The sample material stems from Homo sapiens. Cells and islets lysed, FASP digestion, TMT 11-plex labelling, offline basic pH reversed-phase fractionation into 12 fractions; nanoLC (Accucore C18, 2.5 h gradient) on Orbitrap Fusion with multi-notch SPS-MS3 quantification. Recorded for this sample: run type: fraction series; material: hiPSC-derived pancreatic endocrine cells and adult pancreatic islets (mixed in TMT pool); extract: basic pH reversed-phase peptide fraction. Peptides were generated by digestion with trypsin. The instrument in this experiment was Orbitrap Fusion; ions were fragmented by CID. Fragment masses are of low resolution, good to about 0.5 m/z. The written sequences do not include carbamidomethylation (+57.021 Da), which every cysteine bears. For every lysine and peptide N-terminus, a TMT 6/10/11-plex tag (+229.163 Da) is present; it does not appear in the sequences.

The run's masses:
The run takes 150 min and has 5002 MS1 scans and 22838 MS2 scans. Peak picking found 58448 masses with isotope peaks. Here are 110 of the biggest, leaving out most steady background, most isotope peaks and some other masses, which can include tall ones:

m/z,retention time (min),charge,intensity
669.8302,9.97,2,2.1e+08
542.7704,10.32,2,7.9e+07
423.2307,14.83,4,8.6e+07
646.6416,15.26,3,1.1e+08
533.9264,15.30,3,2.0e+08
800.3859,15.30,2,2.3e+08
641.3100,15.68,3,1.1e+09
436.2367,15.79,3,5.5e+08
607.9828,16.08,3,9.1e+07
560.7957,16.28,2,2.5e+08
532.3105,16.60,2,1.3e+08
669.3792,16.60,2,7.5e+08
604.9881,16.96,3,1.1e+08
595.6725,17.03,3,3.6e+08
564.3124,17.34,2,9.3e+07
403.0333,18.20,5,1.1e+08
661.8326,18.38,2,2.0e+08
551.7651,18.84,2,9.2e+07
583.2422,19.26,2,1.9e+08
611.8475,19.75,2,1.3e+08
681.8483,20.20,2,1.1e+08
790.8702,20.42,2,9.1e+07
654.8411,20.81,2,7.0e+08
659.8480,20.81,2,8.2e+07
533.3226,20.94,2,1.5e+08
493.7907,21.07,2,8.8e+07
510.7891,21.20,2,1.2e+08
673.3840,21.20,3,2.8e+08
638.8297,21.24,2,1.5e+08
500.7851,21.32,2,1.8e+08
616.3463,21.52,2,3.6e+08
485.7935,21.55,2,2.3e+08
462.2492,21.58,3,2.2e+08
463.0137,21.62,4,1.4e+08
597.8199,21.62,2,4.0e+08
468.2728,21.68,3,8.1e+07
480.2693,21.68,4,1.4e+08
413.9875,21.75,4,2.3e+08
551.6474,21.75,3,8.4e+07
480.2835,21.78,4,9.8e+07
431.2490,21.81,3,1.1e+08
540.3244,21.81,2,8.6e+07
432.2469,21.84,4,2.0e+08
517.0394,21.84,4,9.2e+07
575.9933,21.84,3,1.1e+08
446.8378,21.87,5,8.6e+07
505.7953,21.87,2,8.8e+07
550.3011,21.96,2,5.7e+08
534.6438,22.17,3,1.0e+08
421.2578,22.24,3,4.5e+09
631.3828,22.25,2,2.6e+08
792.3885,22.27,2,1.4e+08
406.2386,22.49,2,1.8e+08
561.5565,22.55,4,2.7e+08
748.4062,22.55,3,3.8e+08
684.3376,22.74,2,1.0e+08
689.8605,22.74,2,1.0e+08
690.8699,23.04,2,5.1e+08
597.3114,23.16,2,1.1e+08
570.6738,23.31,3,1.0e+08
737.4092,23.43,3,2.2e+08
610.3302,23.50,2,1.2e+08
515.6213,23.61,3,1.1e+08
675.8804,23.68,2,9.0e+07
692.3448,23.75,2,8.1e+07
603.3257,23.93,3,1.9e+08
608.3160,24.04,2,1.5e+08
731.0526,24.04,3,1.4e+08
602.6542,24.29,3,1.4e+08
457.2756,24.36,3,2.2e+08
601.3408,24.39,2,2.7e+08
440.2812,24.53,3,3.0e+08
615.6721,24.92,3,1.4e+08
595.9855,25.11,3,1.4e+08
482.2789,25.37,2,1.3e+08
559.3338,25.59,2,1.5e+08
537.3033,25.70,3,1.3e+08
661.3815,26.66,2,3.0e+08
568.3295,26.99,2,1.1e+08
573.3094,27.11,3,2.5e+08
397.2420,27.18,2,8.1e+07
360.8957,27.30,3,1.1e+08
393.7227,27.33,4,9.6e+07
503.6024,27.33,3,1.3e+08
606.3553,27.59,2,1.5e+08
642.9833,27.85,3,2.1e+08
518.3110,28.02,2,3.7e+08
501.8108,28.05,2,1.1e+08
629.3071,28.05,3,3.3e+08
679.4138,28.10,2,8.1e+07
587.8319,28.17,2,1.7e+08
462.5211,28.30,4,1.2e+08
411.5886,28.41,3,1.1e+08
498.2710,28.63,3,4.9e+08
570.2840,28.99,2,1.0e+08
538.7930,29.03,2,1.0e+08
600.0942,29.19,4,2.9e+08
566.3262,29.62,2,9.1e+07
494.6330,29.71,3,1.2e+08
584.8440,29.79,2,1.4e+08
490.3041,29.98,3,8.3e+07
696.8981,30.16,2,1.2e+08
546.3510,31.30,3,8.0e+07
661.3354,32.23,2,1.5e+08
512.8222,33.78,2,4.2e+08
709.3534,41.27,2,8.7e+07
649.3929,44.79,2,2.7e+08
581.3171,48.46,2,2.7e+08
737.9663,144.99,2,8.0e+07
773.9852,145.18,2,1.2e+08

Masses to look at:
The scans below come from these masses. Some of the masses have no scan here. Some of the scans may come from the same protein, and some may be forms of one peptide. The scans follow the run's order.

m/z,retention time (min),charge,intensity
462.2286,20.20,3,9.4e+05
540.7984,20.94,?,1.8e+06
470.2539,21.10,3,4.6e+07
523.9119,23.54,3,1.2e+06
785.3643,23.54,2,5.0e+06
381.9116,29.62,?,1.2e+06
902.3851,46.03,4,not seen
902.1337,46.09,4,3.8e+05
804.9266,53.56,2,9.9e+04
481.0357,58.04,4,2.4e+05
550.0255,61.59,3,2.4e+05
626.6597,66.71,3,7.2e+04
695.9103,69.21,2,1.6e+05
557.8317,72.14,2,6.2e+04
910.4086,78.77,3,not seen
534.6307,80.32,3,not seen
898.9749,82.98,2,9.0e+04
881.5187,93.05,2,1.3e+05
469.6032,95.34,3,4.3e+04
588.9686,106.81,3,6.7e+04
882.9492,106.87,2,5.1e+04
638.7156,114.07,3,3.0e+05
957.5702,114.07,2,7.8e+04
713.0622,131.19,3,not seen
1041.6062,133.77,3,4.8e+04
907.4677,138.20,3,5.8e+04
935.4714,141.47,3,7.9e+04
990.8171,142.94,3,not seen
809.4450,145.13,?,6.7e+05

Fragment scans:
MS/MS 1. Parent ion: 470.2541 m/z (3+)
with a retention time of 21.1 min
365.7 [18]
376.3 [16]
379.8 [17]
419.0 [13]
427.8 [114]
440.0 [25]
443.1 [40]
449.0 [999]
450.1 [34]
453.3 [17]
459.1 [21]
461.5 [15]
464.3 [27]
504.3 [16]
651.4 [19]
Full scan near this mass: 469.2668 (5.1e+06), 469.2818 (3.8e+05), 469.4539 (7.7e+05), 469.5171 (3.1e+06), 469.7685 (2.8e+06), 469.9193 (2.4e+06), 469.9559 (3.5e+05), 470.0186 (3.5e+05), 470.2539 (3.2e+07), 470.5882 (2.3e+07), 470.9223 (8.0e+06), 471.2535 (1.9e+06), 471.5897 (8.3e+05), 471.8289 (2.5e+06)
Best candidate: M[+15.9949]M[+15.9949]PHFQK
ID confidence: 90%
Not ruled out: none in contention
Annotated peaks:
443.1: y5 2+
464.3: precursor-H2O 3+

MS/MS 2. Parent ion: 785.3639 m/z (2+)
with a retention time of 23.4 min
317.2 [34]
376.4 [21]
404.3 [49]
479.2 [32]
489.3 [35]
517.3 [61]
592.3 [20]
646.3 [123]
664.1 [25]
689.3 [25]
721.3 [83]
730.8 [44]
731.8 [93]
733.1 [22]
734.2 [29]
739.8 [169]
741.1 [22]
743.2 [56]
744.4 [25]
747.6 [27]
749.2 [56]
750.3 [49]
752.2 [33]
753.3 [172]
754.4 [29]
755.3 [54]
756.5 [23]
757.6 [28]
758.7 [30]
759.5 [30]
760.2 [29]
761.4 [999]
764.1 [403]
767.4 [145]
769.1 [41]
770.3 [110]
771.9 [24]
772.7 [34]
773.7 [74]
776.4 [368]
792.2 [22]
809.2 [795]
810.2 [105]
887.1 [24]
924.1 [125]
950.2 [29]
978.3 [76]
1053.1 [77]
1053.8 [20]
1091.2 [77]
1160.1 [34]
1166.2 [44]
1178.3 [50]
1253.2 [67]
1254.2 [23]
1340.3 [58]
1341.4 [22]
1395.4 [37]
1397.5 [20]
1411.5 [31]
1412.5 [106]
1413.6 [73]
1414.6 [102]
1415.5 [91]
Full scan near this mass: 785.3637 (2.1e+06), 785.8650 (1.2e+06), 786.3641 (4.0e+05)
Best candidate: SSLEDGCLSCGR
ID confidence: 99%
Not ruled out: none in contention
Annotated peaks:
317.2: b1
404.3: b2
479.2: y4
517.3: b3
592.3: y5
646.3: b4
733.1: a5
734.2: y6-H2O
743.2: b5-H2O
744.4: b5-H2O iso1
752.2: y6
761.4: b5
776.4: precursor-H2O 2+
792.2: y7-NH3
809.2: y7
810.2: y7 iso1
924.1: y8
978.3: b7
1091.2: b8
1178.3: b9
1395.4: b11

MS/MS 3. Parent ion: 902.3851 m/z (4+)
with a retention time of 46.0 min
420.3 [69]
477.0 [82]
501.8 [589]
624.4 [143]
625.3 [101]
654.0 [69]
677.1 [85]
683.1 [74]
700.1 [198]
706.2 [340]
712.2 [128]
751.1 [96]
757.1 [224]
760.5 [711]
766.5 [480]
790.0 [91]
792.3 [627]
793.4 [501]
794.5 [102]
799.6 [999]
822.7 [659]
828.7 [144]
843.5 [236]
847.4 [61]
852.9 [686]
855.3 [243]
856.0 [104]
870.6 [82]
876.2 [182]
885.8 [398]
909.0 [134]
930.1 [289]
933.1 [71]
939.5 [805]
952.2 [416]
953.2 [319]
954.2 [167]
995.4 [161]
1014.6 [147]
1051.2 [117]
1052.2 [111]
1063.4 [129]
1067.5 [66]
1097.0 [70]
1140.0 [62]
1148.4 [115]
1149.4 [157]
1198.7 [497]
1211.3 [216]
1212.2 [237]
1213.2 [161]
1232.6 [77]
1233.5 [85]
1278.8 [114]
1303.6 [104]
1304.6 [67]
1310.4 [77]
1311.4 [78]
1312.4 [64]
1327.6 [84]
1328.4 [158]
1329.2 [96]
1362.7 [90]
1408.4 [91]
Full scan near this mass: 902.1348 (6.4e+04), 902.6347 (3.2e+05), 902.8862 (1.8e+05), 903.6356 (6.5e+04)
Best candidate: DRPCQN[+0.9840]GGQCHDSESSSYVCVCPAGFTGSR picked at isotope +1
ID confidence: 55%
Not ruled out: none in contention
Annotated peaks:
420.3: y4
624.4: y6
792.3: y8
952.2: y9
953.2: y9 iso1
1051.2: y10
1148.4: b18 2+
1211.3: y11
1310.4: y12
1311.4: y12 iso1
1327.6: b21 2+

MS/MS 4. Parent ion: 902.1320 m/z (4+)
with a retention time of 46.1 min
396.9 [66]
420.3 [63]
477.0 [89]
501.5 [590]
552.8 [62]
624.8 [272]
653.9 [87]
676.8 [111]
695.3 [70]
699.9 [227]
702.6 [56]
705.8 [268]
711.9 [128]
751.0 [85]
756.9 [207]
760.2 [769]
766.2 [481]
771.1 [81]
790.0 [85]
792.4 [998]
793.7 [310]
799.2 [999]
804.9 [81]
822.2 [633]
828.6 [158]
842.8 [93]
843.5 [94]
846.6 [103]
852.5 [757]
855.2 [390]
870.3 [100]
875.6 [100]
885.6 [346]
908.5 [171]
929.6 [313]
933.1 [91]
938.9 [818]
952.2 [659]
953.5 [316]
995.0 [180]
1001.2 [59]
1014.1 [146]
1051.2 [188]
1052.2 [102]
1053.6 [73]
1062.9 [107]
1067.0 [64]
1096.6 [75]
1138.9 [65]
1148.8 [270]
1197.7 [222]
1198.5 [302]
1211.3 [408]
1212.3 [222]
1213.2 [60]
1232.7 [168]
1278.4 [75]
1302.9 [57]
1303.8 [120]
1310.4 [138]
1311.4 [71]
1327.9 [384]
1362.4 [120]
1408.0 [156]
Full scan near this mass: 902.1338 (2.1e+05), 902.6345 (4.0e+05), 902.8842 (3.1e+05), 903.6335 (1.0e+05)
Best candidate: DRPCQN[+0.9840]GGQCHDSESSSYVCVCPAGFTGSR
ID confidence: 90%
Not ruled out: DRPCQ[+0.9840]NGGQCHDSESSSYVCVCPAGFTGSR (5%)
Annotated peaks for the first candidate:
396.9: y8 2+
420.3: y4
477.0: y9 2+
501.5: b6 2+ or b2
653.9: b15 3+
695.3: y7
711.9: b17 3+
766.2: b18 3+
771.1: b11 2+
792.4: y8
799.2: b19 3+
828.6: b12 2+
852.5: b20 3+
885.6: b21 3+
938.9: b22 3+
952.2: y9
995.0: b24 3+
1001.2: b6
1051.2: y10
1052.2: y10 iso1
1062.9: b26 3+
1067.0: b17 2+
1096.6: b27 3+
1148.8: b18 2+
1211.3: y11
1212.3: y11 iso1
1278.4: b20 2+
1302.9: y24 2+
1310.4: y12
1311.4: y12 iso1
1327.9: b21 2+
1408.0: b22 2+

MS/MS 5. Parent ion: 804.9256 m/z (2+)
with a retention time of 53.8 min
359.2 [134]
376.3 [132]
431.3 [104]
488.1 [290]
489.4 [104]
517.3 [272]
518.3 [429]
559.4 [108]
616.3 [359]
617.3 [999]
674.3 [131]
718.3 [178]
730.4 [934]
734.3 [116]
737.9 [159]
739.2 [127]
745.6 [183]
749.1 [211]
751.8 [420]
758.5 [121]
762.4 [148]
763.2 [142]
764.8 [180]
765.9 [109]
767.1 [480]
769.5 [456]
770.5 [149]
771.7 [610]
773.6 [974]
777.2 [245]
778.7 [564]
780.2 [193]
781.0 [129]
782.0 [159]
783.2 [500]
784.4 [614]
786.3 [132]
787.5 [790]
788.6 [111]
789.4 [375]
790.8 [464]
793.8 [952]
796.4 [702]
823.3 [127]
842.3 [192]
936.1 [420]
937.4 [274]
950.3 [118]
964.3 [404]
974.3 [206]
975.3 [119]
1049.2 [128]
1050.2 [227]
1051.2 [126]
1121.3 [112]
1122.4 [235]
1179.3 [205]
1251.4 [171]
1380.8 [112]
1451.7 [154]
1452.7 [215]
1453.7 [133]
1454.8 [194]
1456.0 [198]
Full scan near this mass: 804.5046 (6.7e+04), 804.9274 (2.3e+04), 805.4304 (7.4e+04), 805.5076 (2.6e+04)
Best candidate: EEATYLLEQQR
ID confidence: 99%
Not ruled out: none in contention
Annotated peaks:
359.2: b1
488.1: b2
786.3: y6
823.3: b5
936.1: b6
1049.2: b7
1050.2: y8
1051.2: y8 iso1
1121.3: y9

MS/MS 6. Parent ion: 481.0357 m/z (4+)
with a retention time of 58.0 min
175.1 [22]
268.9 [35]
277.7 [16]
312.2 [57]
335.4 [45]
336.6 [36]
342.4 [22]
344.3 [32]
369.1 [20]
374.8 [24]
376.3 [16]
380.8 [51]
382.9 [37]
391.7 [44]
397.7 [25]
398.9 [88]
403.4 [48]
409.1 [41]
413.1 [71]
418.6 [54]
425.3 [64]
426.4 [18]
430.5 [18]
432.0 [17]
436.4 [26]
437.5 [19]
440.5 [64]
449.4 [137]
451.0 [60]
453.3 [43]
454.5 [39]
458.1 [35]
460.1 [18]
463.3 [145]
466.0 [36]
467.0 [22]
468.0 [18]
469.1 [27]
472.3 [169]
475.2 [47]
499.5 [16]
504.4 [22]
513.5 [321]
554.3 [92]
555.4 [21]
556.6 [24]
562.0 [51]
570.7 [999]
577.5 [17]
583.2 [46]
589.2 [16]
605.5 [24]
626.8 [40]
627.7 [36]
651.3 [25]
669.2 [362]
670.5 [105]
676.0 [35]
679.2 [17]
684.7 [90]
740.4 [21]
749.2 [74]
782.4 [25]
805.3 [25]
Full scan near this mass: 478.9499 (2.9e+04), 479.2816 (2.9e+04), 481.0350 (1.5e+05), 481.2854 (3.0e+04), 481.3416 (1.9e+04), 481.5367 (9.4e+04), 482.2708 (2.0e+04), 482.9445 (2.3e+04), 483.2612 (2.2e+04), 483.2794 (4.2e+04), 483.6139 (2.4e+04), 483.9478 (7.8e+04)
Best candidate: RVVVITQNIDELHR
ID confidence: 99%
Not ruled out: none in contention
Annotated peaks:
175.1: y1
312.2: y2
398.9: b5 2+
425.3: y3
426.4: y3 iso1
513.5: b7 2+
554.3: y4
555.4: y4 iso1
570.7: b8 2+
669.2: y5 or y11 2+
684.7: b10 2+
782.4: y6

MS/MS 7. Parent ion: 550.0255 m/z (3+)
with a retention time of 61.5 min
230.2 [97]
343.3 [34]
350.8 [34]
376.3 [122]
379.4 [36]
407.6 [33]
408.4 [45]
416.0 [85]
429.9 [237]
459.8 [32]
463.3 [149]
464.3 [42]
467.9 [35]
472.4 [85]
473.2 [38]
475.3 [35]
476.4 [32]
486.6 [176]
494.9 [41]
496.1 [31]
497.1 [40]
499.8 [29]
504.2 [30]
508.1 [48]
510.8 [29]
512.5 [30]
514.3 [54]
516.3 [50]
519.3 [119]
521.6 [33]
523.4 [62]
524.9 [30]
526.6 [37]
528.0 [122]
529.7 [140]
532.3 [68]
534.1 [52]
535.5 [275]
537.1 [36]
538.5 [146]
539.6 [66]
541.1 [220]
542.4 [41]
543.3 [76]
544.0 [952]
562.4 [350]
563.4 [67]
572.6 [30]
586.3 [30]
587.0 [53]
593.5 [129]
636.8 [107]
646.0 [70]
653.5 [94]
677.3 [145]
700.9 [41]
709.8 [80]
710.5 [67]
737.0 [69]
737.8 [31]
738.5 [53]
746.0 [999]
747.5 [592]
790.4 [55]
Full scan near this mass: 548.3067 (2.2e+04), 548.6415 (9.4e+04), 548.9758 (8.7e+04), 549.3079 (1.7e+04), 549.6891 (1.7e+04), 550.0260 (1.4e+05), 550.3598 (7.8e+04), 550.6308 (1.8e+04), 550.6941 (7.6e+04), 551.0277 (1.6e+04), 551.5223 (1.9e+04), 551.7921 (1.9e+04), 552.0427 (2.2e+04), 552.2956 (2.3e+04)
Best candidate: LKGTIDVSK
ID confidence: 99%
Not ruled out: none in contention
Annotated peaks:
343.3: b1
376.3: y1
429.9: b4 2+
463.3: y2
464.3: y2 iso1
486.6: b5 2+
562.4: y3
563.4: y3 iso1
593.5: b7 2+
636.8: b8 2+
653.5: y8 2+
677.3: y4

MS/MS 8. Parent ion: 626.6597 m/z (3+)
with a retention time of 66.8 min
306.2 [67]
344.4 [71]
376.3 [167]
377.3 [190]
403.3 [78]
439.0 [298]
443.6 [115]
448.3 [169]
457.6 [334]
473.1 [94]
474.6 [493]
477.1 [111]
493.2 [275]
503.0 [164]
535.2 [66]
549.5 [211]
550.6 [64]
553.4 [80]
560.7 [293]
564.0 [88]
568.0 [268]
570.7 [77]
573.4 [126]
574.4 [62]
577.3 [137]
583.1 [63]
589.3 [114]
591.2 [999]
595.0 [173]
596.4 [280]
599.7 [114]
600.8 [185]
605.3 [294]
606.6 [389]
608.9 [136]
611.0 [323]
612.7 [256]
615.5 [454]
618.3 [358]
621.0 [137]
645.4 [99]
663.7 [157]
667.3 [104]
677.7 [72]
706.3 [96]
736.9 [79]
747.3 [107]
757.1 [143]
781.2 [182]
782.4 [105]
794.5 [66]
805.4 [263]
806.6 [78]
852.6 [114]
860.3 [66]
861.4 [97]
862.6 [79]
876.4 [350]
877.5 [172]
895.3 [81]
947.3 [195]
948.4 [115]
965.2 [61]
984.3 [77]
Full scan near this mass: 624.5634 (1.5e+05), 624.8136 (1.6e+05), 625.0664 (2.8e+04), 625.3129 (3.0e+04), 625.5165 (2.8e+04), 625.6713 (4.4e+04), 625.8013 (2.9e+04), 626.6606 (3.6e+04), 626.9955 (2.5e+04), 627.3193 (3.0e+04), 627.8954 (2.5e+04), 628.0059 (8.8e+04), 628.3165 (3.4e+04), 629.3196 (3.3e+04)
Best candidate: RGFPPEAINNFCAR
ID confidence: 99%
Not ruled out: none in contention
Annotated peaks:
344.4: b4 2+
457.6: b6 2+
493.2: b7 2+
535.2: y4-H2O
549.5: b8 2+
553.4: y4
573.4: b3-NH3
574.4: b3-NH3 iso1
596.4: y10 2+
606.6: b9 2+
621.0: precursor-H2O 3+
663.7: b10 2+
667.3: y5
736.9: b11 2+
747.3: y13 2+
781.2: y6
782.4: y6 iso1
852.6: b13 2+

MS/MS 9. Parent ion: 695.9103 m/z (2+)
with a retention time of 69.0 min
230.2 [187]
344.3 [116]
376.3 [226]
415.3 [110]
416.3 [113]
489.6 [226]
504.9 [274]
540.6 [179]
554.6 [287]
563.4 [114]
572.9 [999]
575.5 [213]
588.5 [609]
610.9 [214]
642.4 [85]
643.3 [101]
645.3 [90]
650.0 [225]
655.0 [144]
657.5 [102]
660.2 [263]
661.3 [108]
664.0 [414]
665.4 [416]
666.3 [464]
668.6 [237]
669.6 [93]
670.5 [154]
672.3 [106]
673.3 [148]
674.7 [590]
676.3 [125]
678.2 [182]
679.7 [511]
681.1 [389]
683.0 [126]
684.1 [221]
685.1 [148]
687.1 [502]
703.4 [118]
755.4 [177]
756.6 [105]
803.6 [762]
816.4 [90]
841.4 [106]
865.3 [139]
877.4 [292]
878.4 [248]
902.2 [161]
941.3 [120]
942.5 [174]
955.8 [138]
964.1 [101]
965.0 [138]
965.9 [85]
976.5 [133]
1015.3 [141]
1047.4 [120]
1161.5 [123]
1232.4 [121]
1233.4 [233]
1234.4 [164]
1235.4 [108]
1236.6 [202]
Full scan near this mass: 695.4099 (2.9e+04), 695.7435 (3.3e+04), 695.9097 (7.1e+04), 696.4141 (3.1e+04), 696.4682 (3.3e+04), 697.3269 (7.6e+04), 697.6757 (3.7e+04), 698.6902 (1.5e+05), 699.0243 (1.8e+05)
Best candidate: NACIDVLK
ID confidence: 99%
Not ruled out: none in contention
Annotated peaks:
344.3: b1
376.3: y1
415.3: b2
489.6: y2
575.5: b3
588.5: y3
670.5: b4-H2O
687.1: precursor-H2O 2+
703.4: y4
803.6: b5

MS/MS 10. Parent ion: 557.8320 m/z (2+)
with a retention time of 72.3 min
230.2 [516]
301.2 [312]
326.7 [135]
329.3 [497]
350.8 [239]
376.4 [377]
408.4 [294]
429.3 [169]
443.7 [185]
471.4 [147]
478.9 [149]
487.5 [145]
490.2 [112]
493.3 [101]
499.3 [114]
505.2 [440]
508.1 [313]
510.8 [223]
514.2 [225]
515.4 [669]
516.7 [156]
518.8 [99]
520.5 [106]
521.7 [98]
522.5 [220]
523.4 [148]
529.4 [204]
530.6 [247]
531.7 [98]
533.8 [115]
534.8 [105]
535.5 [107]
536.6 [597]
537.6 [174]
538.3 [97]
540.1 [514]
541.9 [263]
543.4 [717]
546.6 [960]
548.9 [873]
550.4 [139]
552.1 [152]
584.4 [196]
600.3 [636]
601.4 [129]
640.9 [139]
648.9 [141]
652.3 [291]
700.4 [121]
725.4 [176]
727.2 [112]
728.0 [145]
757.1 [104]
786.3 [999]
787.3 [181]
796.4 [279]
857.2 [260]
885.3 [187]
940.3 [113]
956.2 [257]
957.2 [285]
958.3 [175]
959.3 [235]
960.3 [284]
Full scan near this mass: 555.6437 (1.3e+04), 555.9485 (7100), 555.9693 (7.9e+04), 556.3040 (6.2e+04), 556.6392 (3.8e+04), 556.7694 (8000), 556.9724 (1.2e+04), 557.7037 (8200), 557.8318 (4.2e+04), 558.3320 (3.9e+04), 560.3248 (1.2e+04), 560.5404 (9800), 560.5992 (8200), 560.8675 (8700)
Best candidate: VWPLASGR
ID confidence: 98%
Not ruled out: none in contention
Annotated peaks:
301.2: a1
329.3: b1
515.4: b2
548.9: precursor-H2O 2+
584.4: a3
600.3: y6
601.4: y6 iso1
725.4: b4
786.3: y7
787.3: y7 iso1
796.4: b5
940.3: b7

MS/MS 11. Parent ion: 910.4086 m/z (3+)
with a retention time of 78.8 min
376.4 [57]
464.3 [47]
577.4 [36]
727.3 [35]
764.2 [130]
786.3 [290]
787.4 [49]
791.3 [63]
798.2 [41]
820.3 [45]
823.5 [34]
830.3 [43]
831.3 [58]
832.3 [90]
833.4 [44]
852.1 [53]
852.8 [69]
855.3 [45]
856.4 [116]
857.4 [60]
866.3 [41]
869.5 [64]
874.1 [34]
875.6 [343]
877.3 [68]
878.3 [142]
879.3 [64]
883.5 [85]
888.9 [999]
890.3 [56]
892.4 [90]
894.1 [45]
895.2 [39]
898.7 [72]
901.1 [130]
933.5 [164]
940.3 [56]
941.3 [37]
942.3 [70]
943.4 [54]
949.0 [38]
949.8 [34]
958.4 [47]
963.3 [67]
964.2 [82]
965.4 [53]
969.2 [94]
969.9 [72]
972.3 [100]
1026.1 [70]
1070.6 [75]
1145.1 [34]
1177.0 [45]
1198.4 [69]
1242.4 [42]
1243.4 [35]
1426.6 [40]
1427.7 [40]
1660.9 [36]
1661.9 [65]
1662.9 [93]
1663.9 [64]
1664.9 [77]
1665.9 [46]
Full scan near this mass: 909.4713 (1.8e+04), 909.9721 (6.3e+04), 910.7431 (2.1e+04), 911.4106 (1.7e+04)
Best candidate: AYNADFDGDEM[+15.9949]NAHFPQSELGR
ID confidence: 90%
Not ruled out: none in contention
Annotated peaks:
464.3: b2
764.2: b5
786.3: y7
787.4: y7 iso1
830.3: b13 2+
883.5: a6
898.7: b14 2+
901.1: y16-H2O 2+ or y16-NH3 2+
933.5: y8
972.3: b15 2+
1198.4: b9

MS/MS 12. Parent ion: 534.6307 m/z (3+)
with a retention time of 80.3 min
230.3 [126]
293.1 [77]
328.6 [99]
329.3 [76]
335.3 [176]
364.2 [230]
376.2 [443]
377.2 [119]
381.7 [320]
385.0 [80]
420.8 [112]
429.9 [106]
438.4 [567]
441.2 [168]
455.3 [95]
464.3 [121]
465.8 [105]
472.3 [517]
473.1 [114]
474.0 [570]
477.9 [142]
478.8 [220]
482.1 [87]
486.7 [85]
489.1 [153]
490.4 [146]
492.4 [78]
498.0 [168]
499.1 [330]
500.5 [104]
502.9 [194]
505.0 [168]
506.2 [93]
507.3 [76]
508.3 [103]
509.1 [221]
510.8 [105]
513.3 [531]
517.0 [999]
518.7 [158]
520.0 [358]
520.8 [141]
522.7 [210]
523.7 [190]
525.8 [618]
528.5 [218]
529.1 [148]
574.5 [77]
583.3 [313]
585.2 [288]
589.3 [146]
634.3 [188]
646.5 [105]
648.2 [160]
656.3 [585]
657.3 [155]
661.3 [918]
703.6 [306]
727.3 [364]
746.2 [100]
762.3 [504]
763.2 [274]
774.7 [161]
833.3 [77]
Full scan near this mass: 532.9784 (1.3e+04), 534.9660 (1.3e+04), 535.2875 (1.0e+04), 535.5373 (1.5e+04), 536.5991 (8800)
Best candidate: YAALNLAALHCR
ID confidence: 99%
Not ruled out: none in contention
Annotated peaks:
293.1: y4 2+
328.6: y5 2+
364.2: y6 2+
420.8: y7 2+
438.4: b6 2+
464.3: b2
472.3: y3
473.1: y3 iso1
474.0: b7 2+
477.9: y8 2+
585.2: y4
634.3: b10 2+
656.3: y5
657.3: y5 iso1
727.3: y6
762.3: b5
763.2: b5 iso1

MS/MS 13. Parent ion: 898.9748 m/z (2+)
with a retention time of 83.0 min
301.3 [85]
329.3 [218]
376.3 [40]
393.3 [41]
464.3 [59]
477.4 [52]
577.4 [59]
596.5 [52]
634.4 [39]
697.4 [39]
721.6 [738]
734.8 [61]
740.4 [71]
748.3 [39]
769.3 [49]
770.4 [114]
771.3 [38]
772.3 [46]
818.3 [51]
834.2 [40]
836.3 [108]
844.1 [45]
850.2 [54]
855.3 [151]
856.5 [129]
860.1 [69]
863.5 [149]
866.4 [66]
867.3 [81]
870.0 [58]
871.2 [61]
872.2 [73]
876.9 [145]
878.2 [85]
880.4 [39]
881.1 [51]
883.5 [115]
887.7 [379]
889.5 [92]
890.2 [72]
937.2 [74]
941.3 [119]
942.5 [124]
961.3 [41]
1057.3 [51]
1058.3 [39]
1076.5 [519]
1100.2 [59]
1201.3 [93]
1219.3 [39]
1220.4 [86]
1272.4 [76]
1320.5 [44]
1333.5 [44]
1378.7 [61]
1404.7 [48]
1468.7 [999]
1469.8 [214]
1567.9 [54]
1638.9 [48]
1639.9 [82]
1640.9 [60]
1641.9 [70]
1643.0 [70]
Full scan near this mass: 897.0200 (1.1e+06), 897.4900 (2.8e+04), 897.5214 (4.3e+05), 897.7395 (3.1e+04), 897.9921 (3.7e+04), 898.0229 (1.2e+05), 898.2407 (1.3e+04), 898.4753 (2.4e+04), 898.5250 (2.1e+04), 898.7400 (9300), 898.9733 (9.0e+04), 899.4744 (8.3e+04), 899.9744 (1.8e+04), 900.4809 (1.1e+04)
Best candidate: VPVATYTN[+0.9840]SSQPFR
ID confidence: 99%
Not ruled out: none in contention
Annotated peaks:
301.3: a1
329.3: b1
596.5: b4
634.4: y5
697.4: b5
721.6: y6
734.8: y13 2+
818.3: y7-H2O
836.3: y7
889.5: precursor-H2O 2+
937.2: y8
961.3: b7
1076.5: b8
1201.3: y10
1272.4: y11
1378.7: b11
1468.7: y13
1469.8: y13 iso1

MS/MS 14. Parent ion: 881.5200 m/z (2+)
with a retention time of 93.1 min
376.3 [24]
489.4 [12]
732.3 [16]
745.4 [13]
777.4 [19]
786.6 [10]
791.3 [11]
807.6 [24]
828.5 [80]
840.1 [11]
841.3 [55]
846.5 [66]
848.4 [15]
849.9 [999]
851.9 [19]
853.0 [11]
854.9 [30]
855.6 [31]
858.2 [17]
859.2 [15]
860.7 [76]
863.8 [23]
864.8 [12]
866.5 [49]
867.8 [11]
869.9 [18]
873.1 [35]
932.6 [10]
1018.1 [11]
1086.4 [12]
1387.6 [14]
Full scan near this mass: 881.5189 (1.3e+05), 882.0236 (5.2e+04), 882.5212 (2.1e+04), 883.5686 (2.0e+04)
Best candidate: AQM[+15.9949]TNILQQIK
ID confidence: 90%
Not ruled out: none in contention
Annotated peaks:
376.3: y1

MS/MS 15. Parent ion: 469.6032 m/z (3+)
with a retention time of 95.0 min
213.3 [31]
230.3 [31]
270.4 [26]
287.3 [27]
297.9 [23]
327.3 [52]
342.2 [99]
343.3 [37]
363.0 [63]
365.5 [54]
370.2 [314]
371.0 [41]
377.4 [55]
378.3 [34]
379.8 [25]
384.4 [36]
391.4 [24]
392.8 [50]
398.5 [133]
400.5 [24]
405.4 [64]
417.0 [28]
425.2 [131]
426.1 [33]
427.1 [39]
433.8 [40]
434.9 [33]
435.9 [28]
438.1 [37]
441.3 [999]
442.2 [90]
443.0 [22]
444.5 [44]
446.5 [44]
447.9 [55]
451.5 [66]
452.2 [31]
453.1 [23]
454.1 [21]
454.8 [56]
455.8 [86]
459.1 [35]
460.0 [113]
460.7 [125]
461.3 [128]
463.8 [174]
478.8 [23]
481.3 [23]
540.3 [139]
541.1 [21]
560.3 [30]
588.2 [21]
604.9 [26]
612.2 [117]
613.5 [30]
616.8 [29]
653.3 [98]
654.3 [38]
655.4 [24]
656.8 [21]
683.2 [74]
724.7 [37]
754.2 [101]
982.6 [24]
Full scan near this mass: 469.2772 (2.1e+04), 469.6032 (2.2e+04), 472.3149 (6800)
Best candidate: GPLDAALDHLR
ID confidence: 99%
Not ruled out: none in contention
Annotated peaks:
342.2: b5 2+
398.5: y7 2+
425.2: y3
426.1: y3 iso1
455.8: y8 2+
463.8: precursor-H2O 3+
540.3: y4
612.2: b4
616.8: b10 2+
653.3: y5
654.3: y5 iso1
683.2: b5
754.2: b6
982.6: b8

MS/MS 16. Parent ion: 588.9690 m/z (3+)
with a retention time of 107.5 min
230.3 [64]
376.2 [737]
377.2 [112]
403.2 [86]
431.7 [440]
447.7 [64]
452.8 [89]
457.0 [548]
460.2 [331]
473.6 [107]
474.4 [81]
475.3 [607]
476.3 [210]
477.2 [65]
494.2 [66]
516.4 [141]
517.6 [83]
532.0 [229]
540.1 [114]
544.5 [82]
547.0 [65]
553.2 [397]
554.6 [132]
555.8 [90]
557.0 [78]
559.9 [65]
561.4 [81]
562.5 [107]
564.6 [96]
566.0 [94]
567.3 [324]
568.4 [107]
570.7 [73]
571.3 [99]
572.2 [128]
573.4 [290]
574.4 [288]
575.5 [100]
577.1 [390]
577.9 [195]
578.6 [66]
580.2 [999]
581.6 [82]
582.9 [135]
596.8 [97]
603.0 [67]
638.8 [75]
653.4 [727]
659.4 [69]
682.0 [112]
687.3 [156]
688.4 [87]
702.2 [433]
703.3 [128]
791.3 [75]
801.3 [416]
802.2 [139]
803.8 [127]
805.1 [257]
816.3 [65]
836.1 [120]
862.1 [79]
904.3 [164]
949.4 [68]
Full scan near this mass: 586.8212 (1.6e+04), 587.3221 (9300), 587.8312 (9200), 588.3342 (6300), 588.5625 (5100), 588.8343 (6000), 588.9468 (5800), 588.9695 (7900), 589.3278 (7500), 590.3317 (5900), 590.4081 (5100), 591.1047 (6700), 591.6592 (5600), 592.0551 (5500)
Best candidate: FIEGCLENLGNNR
ID confidence: 90%
Not ruled out: none in contention
Annotated peaks:
403.2: y3
460.2: y4
475.3: b6 2+
540.1: b7 2+
573.4: y5
596.8: b8 2+
653.4: b9 2+
682.0: b10 2+
687.3: y6
688.4: y6 iso1
816.3: y7
949.4: b6

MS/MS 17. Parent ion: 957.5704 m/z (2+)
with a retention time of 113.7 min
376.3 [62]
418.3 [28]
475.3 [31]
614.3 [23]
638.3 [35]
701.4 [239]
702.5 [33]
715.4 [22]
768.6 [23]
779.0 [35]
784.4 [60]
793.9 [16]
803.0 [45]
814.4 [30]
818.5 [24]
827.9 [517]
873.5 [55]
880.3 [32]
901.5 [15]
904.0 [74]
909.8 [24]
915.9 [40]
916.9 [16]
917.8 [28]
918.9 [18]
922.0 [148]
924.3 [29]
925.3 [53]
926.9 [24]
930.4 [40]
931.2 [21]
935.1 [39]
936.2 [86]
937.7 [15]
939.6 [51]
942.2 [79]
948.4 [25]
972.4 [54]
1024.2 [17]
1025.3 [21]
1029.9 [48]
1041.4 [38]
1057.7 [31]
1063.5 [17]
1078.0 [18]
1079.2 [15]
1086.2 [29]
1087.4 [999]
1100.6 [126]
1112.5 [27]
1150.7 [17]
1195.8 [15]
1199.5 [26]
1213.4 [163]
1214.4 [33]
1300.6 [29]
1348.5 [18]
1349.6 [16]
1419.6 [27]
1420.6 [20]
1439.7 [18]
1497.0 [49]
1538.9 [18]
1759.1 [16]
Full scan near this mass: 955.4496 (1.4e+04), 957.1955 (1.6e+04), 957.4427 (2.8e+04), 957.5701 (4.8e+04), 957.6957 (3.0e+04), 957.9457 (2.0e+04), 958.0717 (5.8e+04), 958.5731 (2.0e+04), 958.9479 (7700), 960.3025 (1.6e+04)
Best candidate: STPVTSAVQIPEVK
ID confidence: 99%
Not ruled out: none in contention
Annotated peaks:
376.3: y1
418.3: b2
475.3: y2
614.3: b4
701.4: y4
702.5: y4 iso1
715.4: b5
784.4: b6-H2O
814.4: y5
873.5: b7
972.4: b8
1100.6: b9
1112.5: y8
1199.5: y9
1213.4: b10
1214.4: b10 iso1
1300.6: y10
1439.7: b12
1497.0: y12

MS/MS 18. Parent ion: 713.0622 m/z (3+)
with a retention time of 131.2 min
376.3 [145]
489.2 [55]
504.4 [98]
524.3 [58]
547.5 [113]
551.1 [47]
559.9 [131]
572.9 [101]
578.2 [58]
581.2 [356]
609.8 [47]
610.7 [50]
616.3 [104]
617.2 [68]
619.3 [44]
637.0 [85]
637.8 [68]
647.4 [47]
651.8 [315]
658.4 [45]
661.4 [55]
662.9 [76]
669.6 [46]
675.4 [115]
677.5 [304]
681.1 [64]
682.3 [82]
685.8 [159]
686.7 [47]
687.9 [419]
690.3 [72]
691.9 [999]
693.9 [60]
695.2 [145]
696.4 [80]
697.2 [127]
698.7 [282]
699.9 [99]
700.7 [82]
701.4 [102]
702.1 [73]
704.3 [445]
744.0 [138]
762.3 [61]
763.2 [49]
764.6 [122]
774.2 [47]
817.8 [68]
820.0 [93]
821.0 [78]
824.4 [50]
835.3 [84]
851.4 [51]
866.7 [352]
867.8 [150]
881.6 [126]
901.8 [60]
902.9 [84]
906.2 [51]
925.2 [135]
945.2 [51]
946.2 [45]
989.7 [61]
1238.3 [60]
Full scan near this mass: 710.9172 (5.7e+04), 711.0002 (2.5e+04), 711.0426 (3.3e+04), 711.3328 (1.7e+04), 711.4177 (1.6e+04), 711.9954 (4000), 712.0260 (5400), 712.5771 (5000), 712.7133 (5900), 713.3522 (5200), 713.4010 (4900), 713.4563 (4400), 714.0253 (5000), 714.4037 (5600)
Best candidate: M[+15.9949]VGQLSEGAIAAIM[+15.9949]QK
ID confidence: 90%
Not ruled out: none in contention
Annotated peaks:
376.3: y1
504.4: y2
524.3: b8 2+
559.9: b9 2+
616.3: b10 2+
651.8: b11 2+ or y3
661.4: b4
682.3: y11 2+
744.0: b13 2+
764.6: y4
835.3: y5

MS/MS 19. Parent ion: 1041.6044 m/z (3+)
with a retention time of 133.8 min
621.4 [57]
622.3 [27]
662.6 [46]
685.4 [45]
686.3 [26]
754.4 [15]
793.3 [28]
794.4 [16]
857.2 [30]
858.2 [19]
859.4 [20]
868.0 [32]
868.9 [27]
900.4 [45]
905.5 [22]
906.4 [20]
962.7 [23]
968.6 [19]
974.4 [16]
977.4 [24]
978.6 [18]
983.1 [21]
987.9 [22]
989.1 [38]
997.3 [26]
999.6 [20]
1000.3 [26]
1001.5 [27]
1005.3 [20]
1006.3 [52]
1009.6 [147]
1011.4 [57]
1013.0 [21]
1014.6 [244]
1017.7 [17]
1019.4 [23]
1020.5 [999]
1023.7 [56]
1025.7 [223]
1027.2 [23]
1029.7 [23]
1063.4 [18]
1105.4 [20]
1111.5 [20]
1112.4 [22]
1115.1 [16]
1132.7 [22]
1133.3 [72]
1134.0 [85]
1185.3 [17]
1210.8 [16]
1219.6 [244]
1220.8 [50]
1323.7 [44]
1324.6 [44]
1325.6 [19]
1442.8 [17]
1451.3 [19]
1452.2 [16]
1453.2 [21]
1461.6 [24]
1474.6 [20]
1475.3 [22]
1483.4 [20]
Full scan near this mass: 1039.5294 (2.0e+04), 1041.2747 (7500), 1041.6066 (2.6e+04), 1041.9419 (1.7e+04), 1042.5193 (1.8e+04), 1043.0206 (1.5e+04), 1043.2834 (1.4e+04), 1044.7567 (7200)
Best candidate: IANLLKPDKEIVQ[+0.9840]DGDHM[+15.9949]IIR
ID confidence: 35%
Not ruled out: none in contention
Annotated peaks:
685.4: y5
686.3: y5 iso1
857.2: y7
858.2: y7 iso1
900.4: y13 2+
905.5: b10 2+
1006.3: y15 2+
1134.0: b14 2+
1219.6: b16 2+
1323.7: b8
1324.6: b8 iso1

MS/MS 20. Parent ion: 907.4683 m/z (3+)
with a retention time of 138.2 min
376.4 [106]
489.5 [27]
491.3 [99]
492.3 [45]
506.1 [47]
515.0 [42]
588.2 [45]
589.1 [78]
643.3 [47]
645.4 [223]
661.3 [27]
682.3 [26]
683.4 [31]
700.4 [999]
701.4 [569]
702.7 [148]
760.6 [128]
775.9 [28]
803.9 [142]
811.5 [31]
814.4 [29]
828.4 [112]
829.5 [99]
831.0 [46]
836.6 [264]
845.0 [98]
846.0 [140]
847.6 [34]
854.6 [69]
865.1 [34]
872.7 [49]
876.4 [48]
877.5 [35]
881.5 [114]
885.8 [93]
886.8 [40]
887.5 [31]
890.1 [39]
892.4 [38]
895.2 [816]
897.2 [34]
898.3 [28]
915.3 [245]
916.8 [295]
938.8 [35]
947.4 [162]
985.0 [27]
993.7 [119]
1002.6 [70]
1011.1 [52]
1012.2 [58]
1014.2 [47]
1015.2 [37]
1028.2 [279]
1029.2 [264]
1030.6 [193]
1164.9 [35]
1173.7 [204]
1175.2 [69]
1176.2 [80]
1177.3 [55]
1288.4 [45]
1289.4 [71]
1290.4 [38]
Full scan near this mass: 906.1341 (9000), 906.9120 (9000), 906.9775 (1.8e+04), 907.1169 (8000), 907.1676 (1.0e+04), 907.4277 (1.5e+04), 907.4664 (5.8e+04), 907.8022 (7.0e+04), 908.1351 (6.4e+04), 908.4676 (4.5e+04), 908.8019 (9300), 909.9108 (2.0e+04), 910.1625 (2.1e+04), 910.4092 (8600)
Best candidate: YSSCSTIFLDDSTVSQPNLK
ID confidence: 99%
Not ruled out: none in contention
Annotated peaks:
376.4: y1
682.3: y4-H2O
700.4: y4
701.4: y4 iso1
803.9: b12 2+
811.5: y5-NH3
814.4: b5
828.4: y5
845.0: b13-H2O 2+
915.3: b6 or y6
1011.1: b16 2+
1028.2: b7
1288.4: b9

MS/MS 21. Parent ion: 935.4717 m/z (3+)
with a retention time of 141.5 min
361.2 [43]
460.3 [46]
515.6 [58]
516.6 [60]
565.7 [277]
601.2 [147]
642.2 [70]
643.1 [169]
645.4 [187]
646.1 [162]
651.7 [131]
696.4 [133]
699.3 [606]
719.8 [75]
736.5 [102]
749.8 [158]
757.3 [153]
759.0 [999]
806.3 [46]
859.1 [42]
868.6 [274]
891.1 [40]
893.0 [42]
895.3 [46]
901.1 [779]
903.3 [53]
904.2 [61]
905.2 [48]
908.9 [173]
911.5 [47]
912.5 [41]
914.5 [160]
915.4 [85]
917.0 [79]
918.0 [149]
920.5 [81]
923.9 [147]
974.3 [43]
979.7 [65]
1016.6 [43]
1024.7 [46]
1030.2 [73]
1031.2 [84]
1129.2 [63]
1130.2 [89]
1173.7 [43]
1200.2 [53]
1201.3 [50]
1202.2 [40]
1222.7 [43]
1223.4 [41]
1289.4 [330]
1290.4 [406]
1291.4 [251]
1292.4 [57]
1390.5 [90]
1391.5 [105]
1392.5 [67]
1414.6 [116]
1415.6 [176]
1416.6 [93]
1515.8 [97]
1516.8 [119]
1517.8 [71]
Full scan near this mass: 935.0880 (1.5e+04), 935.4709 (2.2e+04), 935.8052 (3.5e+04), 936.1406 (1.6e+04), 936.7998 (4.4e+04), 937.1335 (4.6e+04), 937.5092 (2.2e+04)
Best candidate: DPSM[+15.9949]SPLGVATLTPSSTCPSLVEGR
ID confidence: 90%
Not ruled out: none in contention
Annotated peaks:
361.2: y3
460.3: y4
642.2: y6-H2O
645.4: y12 2+
699.3: b12-H2O 2+
757.3: y7
1030.2: b8
1222.7: b22 2+
1289.4: y12
1390.5: y13
1414.6: b12
1515.8: b13

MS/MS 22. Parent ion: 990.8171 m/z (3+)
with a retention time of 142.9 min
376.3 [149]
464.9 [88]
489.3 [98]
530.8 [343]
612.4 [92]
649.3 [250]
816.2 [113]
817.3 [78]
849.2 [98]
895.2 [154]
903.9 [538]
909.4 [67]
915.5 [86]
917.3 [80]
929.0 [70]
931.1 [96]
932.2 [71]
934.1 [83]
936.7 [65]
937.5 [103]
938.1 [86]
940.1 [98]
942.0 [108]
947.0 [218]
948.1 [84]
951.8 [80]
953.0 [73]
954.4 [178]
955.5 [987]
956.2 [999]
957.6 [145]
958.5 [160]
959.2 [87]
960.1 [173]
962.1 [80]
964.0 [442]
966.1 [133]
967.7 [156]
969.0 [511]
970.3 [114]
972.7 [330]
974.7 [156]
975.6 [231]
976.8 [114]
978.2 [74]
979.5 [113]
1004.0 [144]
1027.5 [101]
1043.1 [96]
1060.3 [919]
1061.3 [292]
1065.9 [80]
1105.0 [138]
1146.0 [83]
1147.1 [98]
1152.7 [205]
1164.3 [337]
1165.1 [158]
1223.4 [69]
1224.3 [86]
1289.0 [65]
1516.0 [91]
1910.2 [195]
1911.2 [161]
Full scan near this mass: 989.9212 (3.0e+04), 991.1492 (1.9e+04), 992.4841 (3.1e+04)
Best candidate: LCLAETSCPQEDNYPNSLCIK
ID confidence: 99%
Not ruled out: none in contention
Annotated peaks:
376.3: y1
489.3: y2
530.8: y7 2+
612.4: y8 2+
649.3: y3
903.9: y13 2+
917.3: b6
947.0: b14-H2O 2+
956.2: b14 2+
1027.5: y15 2+
1060.3: y7
1061.3: y7 iso1
1105.0: b17 2+
1152.7: b18-H2O 2+
1164.3: b8
1165.1: b8 iso1
1289.0: b20-H2O 2+

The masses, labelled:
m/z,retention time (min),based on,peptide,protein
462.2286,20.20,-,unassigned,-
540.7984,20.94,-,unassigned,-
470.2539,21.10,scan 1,M[+15.9949]M[+15.9949]PHFQK,PDIA5
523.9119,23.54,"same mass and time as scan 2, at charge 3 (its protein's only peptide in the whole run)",SSLEDGCLSCGR,DNMT3B (rests on one peptide)
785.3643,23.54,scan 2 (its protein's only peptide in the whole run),SSLEDGCLSCGR,DNMT3B (rests on one peptide)
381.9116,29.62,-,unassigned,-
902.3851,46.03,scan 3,DRPCQN[+0.9840]GGQCHDSESSSYVCVCPAGFTGSR picked at isotope +1 (uncertain),"HSPG2, if the peptide is right"
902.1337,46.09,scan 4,DRPCQN[+0.9840]GGQCHDSESSSYVCVCPAGFTGSR (site uncertain),HSPG2
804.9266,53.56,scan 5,EEATYLLEQQR,KIF1A
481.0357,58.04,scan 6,RVVVITQNIDELHR,SIRT5
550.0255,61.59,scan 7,LKGTIDVSK,POLD2
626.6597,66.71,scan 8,RGFPPEAINNFCAR,QARS1
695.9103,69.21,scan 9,NACIDVLK,USP34
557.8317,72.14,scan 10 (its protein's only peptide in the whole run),VWPLASGR,FBXW4 (rests on one peptide)
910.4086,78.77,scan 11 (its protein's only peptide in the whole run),AYNADFDGDEM[+15.9949]NAHFPQSELGR,POLR1A (rests on one peptide)
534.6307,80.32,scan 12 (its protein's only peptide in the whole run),YAALNLAALHCR,ANAPC5 (rests on one peptide)
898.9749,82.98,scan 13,VPVATYTN[+0.9840]SSQPFR,POLD2
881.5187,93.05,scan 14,AQM[+15.9949]TNILQQIK,RNF214
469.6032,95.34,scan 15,GPLDAALDHLR,KIF1A
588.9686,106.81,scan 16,FIEGCLENLGNNR,USP34
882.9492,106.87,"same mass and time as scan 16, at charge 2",FIEGCLENLGNNR,USP34
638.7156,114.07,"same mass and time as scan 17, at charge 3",STPVTSAVQIPEVK,ZFR
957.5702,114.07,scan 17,STPVTSAVQIPEVK,ZFR
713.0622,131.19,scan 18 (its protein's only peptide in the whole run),M[+15.9949]VGQLSEGAIAAIM[+15.9949]QK,RPA1 (rests on one peptide)
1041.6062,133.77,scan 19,IANLLKPDKEIVQ[+0.9840]DGDHM[+15.9949]IIR (only a guess),"RBP1, if the peptide is right"
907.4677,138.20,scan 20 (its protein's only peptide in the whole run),YSSCSTIFLDDSTVSQPNLK,CCNY (rests on one peptide)
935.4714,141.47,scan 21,DPSM[+15.9949]SPLGVATLTPSSTCPSLVEGR,KIF1A
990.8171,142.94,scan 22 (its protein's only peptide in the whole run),LCLAETSCPQEDNYPNSLCIK,PIAS2 (rests on one peptide)
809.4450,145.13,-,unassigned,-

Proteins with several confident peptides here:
- Scans 5, 15 and 21: 3 peptides of Kinesin-like protein KIF1A (KIF1A, Q12756). These scans cover residues 654-664, 985-995 and 1491-1515 of its 1690 residues.
- Scans 7 and 13: 2 peptides of DNA polymerase delta subunit 2 (POLD2, P49005). These scans cover residues 27-40 and 144-152 of its 469 residues.
- Scans 9 and 16: 2 peptides of Ubiquitin carboxyl-terminal hydrolase 34 (USP34, Q70CQ2). These scans cover residues 903-915 and 3048-3055 of its 3546 residues.